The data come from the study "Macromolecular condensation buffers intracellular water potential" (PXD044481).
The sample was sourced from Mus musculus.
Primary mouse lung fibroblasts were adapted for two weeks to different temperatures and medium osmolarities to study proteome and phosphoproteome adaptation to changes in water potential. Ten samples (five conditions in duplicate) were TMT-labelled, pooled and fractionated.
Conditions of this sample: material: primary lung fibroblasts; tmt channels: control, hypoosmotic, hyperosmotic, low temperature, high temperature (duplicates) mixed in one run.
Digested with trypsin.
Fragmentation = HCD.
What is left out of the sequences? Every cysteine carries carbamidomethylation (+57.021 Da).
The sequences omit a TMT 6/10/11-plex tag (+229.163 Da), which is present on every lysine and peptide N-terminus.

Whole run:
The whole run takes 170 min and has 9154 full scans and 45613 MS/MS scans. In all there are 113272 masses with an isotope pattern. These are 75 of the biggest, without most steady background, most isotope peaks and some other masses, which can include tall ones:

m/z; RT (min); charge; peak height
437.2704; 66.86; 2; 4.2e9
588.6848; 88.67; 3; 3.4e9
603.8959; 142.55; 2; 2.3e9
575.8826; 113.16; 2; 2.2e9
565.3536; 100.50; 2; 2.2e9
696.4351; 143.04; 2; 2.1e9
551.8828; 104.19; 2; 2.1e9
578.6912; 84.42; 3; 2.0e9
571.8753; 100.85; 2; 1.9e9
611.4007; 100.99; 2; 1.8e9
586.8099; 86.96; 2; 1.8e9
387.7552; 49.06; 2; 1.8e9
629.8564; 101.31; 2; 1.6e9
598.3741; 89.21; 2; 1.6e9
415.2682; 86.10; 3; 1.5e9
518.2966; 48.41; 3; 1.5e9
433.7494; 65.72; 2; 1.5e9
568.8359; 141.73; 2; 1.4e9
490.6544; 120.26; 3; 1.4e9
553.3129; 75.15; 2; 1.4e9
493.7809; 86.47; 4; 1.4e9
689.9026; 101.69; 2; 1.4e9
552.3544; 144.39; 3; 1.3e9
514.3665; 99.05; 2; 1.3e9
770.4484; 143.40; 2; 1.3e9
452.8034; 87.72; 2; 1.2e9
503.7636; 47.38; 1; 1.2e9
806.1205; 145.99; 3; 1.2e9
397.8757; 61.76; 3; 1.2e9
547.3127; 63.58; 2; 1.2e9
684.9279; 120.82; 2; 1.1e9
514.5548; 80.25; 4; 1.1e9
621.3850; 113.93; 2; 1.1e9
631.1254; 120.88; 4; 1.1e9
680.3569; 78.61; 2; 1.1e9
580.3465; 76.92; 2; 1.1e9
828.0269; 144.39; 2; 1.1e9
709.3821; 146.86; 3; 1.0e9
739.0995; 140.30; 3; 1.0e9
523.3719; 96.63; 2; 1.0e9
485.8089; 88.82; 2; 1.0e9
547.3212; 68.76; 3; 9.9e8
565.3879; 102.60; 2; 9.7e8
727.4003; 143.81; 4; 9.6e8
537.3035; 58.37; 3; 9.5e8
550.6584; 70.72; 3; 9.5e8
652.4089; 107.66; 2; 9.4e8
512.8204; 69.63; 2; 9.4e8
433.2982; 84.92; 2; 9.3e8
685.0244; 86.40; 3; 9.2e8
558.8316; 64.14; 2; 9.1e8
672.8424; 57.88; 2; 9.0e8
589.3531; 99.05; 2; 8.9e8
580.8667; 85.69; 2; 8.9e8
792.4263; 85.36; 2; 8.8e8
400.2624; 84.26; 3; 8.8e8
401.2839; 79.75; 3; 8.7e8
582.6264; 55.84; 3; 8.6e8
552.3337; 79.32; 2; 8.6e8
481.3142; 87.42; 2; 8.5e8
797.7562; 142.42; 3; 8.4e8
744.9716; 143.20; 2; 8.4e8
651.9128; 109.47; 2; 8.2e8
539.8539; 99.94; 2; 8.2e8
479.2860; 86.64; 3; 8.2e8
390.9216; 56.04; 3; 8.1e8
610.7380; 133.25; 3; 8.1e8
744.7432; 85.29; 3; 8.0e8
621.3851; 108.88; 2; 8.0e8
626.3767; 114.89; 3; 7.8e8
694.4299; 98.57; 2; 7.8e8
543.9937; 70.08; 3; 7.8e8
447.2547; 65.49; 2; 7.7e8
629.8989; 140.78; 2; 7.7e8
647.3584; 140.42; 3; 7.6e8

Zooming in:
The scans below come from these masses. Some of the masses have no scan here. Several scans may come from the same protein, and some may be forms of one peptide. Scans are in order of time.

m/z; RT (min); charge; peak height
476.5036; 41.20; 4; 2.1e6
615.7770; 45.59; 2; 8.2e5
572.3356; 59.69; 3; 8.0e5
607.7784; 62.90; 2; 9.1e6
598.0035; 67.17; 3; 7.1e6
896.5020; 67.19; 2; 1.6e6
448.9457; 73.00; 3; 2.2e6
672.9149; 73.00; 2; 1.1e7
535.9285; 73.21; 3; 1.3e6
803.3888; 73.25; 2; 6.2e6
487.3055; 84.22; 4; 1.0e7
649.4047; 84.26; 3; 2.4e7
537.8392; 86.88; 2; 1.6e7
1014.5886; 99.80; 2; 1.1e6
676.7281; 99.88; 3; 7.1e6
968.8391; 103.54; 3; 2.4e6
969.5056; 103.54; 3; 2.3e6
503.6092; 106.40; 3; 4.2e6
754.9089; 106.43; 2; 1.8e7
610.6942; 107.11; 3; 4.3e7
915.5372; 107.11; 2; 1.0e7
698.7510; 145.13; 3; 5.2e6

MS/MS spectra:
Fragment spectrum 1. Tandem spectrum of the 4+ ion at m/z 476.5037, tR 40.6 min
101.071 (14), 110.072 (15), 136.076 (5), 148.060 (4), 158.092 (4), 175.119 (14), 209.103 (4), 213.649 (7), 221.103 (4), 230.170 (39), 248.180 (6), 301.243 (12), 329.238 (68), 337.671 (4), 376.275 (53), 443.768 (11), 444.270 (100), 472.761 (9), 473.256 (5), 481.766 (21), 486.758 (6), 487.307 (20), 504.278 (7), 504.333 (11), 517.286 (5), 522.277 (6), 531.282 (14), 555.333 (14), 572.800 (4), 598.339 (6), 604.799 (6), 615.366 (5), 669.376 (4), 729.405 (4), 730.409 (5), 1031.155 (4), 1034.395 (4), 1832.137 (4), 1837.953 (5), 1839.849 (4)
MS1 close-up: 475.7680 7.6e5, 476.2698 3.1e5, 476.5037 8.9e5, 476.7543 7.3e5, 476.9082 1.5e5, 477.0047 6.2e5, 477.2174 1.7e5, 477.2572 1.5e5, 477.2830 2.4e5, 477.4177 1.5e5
Marked peaks: no assignments
ID: no reliable match

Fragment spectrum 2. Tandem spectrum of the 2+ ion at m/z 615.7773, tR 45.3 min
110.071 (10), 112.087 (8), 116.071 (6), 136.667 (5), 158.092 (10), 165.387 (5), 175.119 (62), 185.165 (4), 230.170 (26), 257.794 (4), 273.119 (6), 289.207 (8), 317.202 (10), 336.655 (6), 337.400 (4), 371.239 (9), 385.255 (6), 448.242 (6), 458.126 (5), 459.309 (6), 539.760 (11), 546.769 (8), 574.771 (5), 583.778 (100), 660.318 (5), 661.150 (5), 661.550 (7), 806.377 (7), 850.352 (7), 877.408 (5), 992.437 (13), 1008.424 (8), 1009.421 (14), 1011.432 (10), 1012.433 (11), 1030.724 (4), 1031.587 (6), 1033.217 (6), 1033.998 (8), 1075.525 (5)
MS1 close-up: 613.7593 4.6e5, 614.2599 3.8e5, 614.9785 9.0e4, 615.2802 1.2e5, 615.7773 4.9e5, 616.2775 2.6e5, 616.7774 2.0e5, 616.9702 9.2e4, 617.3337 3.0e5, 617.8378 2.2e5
Marked peaks:
583.78 → parent-CH4SO++
175.12 → y1
230.17 → intact tag
992.44 → b8-CH4SO
158.09 → y1-NH3
317.20 → b1
112.09 → immonium R-NH3
289.21 → a1
850.35 → y8-CH4SO
806.38 → b6-CH4SO
448.24 → b2
273.12 → y2-NH3
877.41 → b7-CH4SO
ID: SMM[+15.9949]SMGADR
Est. probability: 0.50
Runners-up: SMMSM[+15.9949]GADR, probability 0.35
Positional isomers that this scan does not fully resolve.
From: Protein SON (Son, Q9QX47)

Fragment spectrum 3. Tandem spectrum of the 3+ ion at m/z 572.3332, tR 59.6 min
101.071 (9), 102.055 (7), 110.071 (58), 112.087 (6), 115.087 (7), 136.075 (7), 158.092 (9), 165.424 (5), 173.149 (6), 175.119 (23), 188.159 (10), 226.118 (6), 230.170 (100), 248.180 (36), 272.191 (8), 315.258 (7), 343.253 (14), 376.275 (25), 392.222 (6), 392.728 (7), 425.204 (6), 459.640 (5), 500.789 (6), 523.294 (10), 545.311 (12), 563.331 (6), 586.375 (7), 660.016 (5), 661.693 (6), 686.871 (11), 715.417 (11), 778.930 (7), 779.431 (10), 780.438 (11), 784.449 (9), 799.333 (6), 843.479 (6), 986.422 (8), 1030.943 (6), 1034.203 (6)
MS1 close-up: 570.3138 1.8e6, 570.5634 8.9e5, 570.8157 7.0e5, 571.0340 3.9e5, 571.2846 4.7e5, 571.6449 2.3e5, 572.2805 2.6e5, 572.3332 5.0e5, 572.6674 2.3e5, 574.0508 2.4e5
Marked peaks:
230.17 → intact tag
376.28 → y1
343.25 → b1
686.87 → y11++
715.42 → b5
101.07 → immonium Q
784.45 → y5-NH3
586.38 → b4
315.26 → a1
102.06 → immonium E
392.73 → y5-NH3++
112.09 → immonium R-NH3
843.48 → b6
500.79 → y7++
226.12 → internal-APG
ID: LVGSEQAPGRDK
Est. probability: 0.90
From: Rab-like protein 6 (Rabl6, Q5U3K5)

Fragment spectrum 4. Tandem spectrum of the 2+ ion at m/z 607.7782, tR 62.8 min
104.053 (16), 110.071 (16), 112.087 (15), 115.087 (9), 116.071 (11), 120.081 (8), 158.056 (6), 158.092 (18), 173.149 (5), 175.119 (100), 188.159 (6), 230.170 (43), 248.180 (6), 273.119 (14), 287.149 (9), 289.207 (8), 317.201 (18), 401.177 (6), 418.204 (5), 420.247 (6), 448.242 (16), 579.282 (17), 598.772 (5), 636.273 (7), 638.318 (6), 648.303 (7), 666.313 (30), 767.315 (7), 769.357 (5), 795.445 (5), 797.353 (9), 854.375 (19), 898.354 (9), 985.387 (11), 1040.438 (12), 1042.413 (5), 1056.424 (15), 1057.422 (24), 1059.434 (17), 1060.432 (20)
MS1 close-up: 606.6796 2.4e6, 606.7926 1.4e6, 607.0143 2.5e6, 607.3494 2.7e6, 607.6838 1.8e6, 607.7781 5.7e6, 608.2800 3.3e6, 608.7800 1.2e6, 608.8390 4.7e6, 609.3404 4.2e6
Marked peaks:
175.12 → y1
230.17 → intact tag
666.31 → b4
854.38 → b6
158.09 → y1-NH3
317.20 → b1
579.28 → b3
104.05 → immonium M
448.24 → b2
112.09 → immonium R-NH3
273.12 → y2-NH3
1040.44 → b8
898.35 → y8
797.35 → b5
289.21 → a1
636.27 → y6
767.32 → y7
648.30 → b4-H2O
420.25 → a2
638.32 → a4
401.18 → y4-NH3
598.77 → parent-H2O++
418.20 → y4
769.36 → a5
ID: SMMSMGADR
Est. probability: 0.99
From: Protein SON (Son, Q9QX47)

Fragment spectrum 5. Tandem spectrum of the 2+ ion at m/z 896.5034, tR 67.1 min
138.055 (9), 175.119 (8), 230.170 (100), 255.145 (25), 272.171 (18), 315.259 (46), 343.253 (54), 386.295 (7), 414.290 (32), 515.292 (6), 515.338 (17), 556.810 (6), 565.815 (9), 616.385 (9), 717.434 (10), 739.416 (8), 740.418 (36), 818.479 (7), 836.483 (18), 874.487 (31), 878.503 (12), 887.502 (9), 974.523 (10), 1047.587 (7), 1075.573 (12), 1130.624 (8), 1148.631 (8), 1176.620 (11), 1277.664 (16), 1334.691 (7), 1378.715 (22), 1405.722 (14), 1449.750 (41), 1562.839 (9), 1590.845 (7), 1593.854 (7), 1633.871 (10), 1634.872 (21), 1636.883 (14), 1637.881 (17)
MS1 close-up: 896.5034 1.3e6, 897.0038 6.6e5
Marked peaks:
230.17 → intact tag
343.25 → b1
315.26 → a1
1449.75 → y15
414.29 → b2
255.15 → y2-NH3
1378.72 → y14
272.17 → y2
515.34 → b3
1277.66 → y13
1075.57 → y11
1176.62 → y12
717.43 → b5
974.52 → y10
616.39 → b4
887.50 → parent-H2O++
1130.62 → b10-H2O
1148.63 → b10
175.12 → y1
818.48 → b6
386.30 → a2
1047.59 → b9
ID: IATTTTGTATVATTPR
Est. probability: 0.99
From: Nuclear mitotic apparatus protein 1 (Numa1, E9Q7G0)

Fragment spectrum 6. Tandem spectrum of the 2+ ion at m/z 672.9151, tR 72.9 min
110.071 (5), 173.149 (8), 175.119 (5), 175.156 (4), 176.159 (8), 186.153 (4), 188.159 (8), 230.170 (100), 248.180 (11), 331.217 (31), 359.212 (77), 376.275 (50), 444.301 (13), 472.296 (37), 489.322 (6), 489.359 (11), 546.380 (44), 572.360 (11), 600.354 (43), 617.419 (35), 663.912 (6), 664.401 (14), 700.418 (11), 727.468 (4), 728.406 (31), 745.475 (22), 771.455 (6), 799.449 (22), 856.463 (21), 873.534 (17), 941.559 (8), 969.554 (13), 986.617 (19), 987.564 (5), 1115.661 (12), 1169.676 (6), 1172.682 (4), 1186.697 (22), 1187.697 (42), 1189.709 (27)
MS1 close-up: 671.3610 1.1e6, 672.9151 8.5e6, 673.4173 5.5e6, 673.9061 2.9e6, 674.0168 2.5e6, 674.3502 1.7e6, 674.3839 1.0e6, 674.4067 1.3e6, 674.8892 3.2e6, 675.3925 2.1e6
Marked peaks:
230.17 → intact tag
359.21 → b1
376.28 → y1
546.38 → y3
600.35 → b3
472.30 → b2
617.42 → y4
728.41 → b4
331.22 → a1
799.45 → b5
745.48 → y5
856.46 → b6
986.62 → y7
873.53 → y6
664.40 → parent-NH3++
969.55 → b7
444.30 → a2
700.42 → a4
572.36 → a3
489.36 → y2
941.56 → a7
663.91 → parent-H2O++
771.46 → a5
ID: ELQQAGLK
Est. probability: 0.99
From: Nuclear mitotic apparatus protein 1 (Numa1, E9Q7G0)

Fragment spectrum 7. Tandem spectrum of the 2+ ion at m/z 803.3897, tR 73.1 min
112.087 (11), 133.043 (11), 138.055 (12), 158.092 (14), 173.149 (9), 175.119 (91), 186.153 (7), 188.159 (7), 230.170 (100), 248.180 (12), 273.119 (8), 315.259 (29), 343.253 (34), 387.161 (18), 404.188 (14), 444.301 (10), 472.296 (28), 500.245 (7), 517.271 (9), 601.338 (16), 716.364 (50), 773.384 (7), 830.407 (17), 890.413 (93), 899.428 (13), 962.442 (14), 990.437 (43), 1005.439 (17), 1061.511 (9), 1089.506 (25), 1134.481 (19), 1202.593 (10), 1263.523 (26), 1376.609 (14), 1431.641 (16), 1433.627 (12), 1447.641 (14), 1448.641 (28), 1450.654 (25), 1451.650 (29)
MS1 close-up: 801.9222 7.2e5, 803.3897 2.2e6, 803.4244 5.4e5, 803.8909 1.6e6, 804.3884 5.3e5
Marked peaks:
230.17 → intact tag
890.41 → y9
175.12 → y1
716.36 → b4
990.44 → b7
343.25 → b1
315.26 → a1
472.30 → b2
1263.52 → y12
1089.51 → b8
1134.48 → y11
387.16 → y4-NH3
830.41 → b6
1005.44 → y10
601.34 → b3
404.19 → y4
158.09 → y1-NH3
962.44 → a7
133.04 → immonium C(cam)
112.09 → immonium R-NH3
444.30 → a2
1202.59 → b9
1061.51 → a8
517.27 → y5
273.12 → y2-NH3
500.25 → y5-NH3
773.38 → b5
ID: LEEDGGCVIGGDR
Est. probability: 0.99
From: Deubiquitinating protein VCPIP1 (Vcpip1, Q8CDG3)

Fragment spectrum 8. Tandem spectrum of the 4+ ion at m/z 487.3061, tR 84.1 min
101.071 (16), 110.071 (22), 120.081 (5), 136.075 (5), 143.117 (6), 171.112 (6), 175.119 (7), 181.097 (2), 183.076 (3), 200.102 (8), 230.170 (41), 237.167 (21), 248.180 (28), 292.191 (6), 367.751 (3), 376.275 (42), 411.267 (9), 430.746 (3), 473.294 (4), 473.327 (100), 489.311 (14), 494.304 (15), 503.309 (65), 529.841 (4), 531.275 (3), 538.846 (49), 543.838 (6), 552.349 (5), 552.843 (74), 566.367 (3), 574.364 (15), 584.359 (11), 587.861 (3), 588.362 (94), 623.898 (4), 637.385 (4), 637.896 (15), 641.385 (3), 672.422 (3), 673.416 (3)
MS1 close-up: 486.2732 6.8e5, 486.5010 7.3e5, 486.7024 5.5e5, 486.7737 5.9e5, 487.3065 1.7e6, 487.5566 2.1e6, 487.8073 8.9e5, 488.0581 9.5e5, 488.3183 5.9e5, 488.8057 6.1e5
Marked peaks:
473.33 → y2
588.36 → b7++
552.84 → b6++
503.31 → b5++
376.28 → y1
230.17 → intact tag
237.17 → y2++
101.07 → immonium Q
637.90 → b8++
494.30 → b5-H2O++
584.36 → y3-NH3
411.27 → b3++
200.10 → internal-AQ
543.84 → b6-H2O++
171.11 → internal-VA
143.12 → internal-VA-CO
120.08 → immonium F
367.75 → b2++
673.42 → b9++
672.42 → y4
ID: FKSPSVAVAQPK
Est. probability: 0.99
From: Electrogenic aspartate/glutamate antiporter SLC25A12, mitochondrial (Slc25a12, Q8BH59)

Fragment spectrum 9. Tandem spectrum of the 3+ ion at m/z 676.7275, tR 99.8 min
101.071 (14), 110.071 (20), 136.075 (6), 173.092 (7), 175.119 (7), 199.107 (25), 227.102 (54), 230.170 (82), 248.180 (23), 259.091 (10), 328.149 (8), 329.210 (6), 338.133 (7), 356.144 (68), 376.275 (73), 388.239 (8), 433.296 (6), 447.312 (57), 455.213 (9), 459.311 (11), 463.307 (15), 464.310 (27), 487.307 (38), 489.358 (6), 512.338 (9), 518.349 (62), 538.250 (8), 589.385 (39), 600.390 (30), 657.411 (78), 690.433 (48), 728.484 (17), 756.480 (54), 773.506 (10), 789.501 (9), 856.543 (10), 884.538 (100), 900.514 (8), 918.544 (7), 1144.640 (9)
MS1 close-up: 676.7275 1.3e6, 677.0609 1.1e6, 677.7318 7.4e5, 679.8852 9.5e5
Marked peaks:
884.54 → b7
230.17 → intact tag
657.41 → b5
376.28 → y1
356.14 → internal-PEE
518.35 → y3
447.31 → y2
227.10 → internal-PE
756.48 → b6
690.43 → y5
589.39 → y4
487.31 → b3
600.39 → b4
199.11 → internal-PE-CO
728.48 → a6
101.07 → immonium Q
459.31 → a3
856.54 → a7
259.09 → internal-EE
455.21 → internal-PEEV
789.50 → y6
1144.64 → y9
388.24 → b2
918.54 → y7
338.13 → internal-PEE-H2O
173.09 → internal-TA
ID: TGVIGVQPEEVTAAAK
Est. probability: 0.99
From: Deubiquitinating protein VCPIP1 (Vcpip1, Q8CDG3)

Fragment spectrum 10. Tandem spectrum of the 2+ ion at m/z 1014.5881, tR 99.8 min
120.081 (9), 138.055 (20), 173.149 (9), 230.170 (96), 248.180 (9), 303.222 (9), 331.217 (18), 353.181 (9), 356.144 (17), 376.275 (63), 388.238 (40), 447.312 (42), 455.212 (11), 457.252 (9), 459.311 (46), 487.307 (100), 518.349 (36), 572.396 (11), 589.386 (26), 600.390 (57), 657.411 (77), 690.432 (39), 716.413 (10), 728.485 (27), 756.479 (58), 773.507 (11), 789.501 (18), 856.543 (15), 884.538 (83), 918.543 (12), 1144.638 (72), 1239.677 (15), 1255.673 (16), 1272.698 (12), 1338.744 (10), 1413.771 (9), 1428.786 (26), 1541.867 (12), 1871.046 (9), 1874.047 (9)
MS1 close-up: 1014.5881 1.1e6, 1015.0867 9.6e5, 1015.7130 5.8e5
Same neutral mass as scan 9, in a different charge state and at about the same time. Recurring here: scan 9's y1, y2, y3, y4, y5, y6, y7 and y9.
Marked peaks:
487.31 → b3
230.17 → intact tag
884.54 → b7
657.41 → b5
1144.64 → y9
376.28 → y1
756.48 → b6
600.39 → b4
459.31 → a3
447.31 → y2
388.24 → b2
690.43 → y5
518.35 → y3
728.49 → a6
1428.79 → y12
589.39 → y4
331.22 → b1
789.50 → y6
356.14 → internal-PEE
1255.67 → y10-NH3
856.54 → a7
1239.68 → b10
1272.70 → y10
918.54 → y7
1541.87 → y13
572.40 → a4
455.21 → internal-PEEV
1338.74 → b11
303.22 → a1
ID: TGVIGVQPEEVTAAAK
Est. probability: 0.99
From: Deubiquitinating protein VCPIP1 (Vcpip1, Q8CDG3)

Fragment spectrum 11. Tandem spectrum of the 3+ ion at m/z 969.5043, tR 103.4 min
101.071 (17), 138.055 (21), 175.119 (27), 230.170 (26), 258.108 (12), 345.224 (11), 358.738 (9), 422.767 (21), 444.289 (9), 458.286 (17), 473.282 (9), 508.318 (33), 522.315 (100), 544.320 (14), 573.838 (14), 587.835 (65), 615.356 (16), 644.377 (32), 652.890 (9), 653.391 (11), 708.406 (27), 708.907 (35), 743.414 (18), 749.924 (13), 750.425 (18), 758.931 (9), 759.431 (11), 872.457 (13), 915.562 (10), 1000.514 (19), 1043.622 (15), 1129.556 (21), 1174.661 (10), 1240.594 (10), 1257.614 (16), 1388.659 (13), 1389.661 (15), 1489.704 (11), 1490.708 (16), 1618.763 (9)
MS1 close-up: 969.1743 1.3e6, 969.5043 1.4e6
Marked peaks:
522.32 → b5++
587.84 → b6++
708.91 → b8++ M+1
644.38 → b7++
708.41 → b8++
175.12 → y1
230.17 → intact tag
422.77 → b3++
1129.56 → y10
1000.51 → y9
750.43 → b9-H2O++ M+1
743.41 → y7
101.07 → immonium Q
458.29 → b4++
615.36 → y6
1490.71 → y13 M+1
1257.61 → y11
1043.62 → b5
1389.66 → y12 M+1
544.32 → y5
872.46 → y8
749.92 → b9-H2O++
1388.66 → y12
258.11 → internal-EQ
345.22 → y3
1489.70 → y13
759.43 → b9++ M+1
1174.66 → b6
1240.59 → y11-NH3
915.56 → b4
758.93 → b9++
473.28 → y4
358.74 → b2++
ID: KEQAQMLQTMQEQEQAAQGLR with an M+2 precursor
Est. probability: 0.95
From: Nuclear mitotic apparatus protein 1 (Numa1, E9Q7G0)

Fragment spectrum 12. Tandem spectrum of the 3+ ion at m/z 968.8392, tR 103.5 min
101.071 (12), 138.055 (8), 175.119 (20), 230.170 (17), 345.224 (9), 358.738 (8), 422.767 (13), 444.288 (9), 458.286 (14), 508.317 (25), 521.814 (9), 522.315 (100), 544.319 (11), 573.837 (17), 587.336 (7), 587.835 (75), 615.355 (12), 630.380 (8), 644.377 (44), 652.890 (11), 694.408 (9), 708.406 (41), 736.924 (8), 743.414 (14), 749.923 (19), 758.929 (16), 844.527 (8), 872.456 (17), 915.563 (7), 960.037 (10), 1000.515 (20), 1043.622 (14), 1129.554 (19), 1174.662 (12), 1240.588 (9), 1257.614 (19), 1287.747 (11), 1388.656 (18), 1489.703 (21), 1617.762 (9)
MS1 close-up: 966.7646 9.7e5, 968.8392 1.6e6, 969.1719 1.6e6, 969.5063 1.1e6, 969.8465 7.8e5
Marked peaks:
522.32 → b5++
587.84 → b6++
644.38 → b7++
708.41 → b8++
1489.70 → y13
175.12 → y1
1000.52 → y9
1129.55 → y10
749.92 → b9-H2O++
1257.61 → y11
1388.66 → y12
872.46 → y8
230.17 → intact tag
758.93 → b9++
743.41 → y7
1043.62 → b5
458.29 → b4++
422.77 → b3++
101.07 → immonium Q
615.36 → y6
1174.66 → b6
544.32 → y5
1287.75 → b7
1617.76 → y14
1240.59 → y11-NH3
345.22 → y3
844.53 → b3
358.74 → b2++
915.56 → b4
ID: KEQAQMLQTMQEQEQAAQGLR
Est. probability: 0.99
From: Nuclear mitotic apparatus protein 1 (Numa1, E9Q7G0)

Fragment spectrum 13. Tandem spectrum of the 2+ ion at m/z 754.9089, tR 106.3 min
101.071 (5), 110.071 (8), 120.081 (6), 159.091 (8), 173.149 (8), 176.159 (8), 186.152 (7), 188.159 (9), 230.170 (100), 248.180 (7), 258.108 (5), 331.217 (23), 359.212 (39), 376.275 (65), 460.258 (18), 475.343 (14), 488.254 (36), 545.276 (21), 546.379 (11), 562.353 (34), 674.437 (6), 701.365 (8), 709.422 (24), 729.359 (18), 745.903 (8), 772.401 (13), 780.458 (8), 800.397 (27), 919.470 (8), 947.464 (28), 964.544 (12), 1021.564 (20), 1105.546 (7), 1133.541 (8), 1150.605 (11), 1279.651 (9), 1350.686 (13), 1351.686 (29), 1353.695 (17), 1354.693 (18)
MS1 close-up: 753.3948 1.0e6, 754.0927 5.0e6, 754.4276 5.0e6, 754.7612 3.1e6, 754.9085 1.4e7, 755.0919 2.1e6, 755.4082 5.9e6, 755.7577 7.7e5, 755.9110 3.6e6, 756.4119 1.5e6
Marked peaks:
230.17 → intact tag
376.28 → y1
359.21 → b1
488.25 → b2
562.35 → y2
947.46 → b7
800.40 → b6
709.42 → y3
331.22 → a1
545.28 → b3
1021.56 → y7
729.36 → b5
460.26 → a2
772.40 → a6
964.54 → y6
1150.61 → y8
919.47 → a7
780.46 → y4
1133.54 → b8
701.37 → a5
745.90 → parent-H2O++
159.09 → immonium W
1105.55 → a8
120.08 → immonium F
ID: EEGPSAFWK
Est. probability: 0.99
From: Electrogenic aspartate/glutamate antiporter SLC25A12, mitochondrial (Slc25a12, Q8BH59)

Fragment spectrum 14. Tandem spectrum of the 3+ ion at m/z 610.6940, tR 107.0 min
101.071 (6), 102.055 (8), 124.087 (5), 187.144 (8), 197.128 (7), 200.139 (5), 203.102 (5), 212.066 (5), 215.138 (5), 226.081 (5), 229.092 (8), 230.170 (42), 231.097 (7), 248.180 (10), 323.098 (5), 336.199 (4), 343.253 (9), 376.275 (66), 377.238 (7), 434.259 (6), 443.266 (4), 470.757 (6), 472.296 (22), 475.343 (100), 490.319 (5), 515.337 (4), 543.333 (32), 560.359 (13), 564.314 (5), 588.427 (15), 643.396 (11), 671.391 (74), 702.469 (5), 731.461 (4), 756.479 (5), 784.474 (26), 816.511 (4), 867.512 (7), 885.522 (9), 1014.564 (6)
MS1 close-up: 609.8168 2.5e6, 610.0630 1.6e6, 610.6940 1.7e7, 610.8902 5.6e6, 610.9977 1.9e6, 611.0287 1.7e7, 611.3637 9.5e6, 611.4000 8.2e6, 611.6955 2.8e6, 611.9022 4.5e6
Marked peaks:
475.34 → y2
671.39 → b4
376.28 → y1
230.17 → intact tag
543.33 → b3
784.47 → b5
472.30 → b2
588.43 → y3
643.40 → a4
343.25 → b1
885.52 → b6
229.09 → internal-NN
102.06 → immonium E
187.14 → internal-LT-CO
197.13 → internal-LT-H2O
867.51 → b6-H2O
231.10 → internal-TE
101.07 → immonium Q
1014.56 → b7
702.47 → y4
215.14 → internal-LT
756.48 → a5
203.10 → internal-TE-CO
515.34 → a3
816.51 → y5
ID: LEAQLTENNIVK
Est. probability: 0.99
From: Prefoldin subunit 6 (Pfdn6, Q03958)

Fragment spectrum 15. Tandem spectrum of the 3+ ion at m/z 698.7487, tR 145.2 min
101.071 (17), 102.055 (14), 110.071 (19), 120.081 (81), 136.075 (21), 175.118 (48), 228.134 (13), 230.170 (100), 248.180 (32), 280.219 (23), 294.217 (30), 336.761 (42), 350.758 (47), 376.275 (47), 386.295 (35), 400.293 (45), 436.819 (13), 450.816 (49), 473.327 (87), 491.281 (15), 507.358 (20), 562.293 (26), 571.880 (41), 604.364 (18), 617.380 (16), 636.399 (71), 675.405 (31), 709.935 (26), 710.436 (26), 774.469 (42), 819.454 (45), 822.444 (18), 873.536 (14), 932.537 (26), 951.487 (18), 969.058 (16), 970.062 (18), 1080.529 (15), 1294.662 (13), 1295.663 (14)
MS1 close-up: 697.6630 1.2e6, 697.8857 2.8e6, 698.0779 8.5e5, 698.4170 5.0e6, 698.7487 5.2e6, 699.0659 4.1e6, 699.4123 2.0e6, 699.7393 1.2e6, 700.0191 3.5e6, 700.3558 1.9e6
Marked peaks:
230.17 → intact tag
350.76 → b2++
376.28 → y1
400.29 → b3++
294.22 → b1++
101.07 → immonium Q
102.06 → immonium E
ID: KLVGSEQAPGRDK with a sodium ion in place of a proton (+21.982 Da); the site is not settled
Est. probability: 0.40
Runners-up: KLVAHACLRLPSDR, probability 0.15
Another sequence also explains some of the peaks.
From: Rab-like protein 6 (Rabl6, Q5U3K5), if the peptide is right

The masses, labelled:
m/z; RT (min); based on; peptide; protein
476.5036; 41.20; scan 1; unlabelled; -
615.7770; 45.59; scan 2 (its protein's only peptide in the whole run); SMM[+15.9949]SMGADR (site uncertain); Son (rests on one peptide)
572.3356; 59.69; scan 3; LVGSEQAPGRDK; Rabl6
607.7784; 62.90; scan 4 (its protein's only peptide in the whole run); SMMSMGADR; Son (rests on one peptide)
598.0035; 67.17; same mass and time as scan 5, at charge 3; IATTTTGTATVATTPR; Numa1
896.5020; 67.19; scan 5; IATTTTGTATVATTPR; Numa1
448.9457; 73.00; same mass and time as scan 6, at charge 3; ELQQAGLK; Numa1
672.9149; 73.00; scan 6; ELQQAGLK; Numa1
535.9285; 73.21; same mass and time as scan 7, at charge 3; LEEDGGCVIGGDR; Vcpip1
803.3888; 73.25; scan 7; LEEDGGCVIGGDR; Vcpip1
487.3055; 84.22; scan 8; FKSPSVAVAQPK; Slc25a12
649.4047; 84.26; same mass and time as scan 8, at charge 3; FKSPSVAVAQPK; Slc25a12
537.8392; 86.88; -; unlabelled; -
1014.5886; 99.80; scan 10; TGVIGVQPEEVTAAAK; Vcpip1
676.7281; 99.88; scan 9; TGVIGVQPEEVTAAAK; Vcpip1
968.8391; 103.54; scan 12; KEQAQMLQTMQEQEQAAQGLR; Numa1
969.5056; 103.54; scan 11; KEQAQMLQTMQEQEQAAQGLR with an M+2 precursor; Numa1
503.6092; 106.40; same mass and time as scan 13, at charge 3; EEGPSAFWK; Slc25a12
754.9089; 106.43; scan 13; EEGPSAFWK; Slc25a12
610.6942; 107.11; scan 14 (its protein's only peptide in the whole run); LEAQLTENNIVK; Pfdn6 (rests on one peptide)
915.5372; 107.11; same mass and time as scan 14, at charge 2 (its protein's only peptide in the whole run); LEAQLTENNIVK; Pfdn6 (rests on one peptide)
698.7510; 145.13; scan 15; KLVGSEQAPGRDK with a sodium ion in place of a proton (+21.982 Da) (unlocalised) (only a guess); Rabl6, if the peptide is right

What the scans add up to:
- Scans 5, 6, 11 and 12: 3 peptides of Nuclear mitotic apparatus protein 1 (Numa1, E9Q7G0). These scans cover residues 524-544, 1640-1647 and 2072-2087 of its 2094 residues.
- Scans 7, 9 and 10: 2 peptides of Deubiquitinating protein VCPIP1 (Vcpip1, Q8CDG3). These scans cover residues 390-402 and 442-457 of its 1220 residues.
- Scans 8 and 13: 2 peptides of Electrogenic aspartate/glutamate antiporter SLC25A12, mitochondrial (Slc25a12, Q8BH59). These scans cover residues 570-578 and 660-671 of its 677 residues.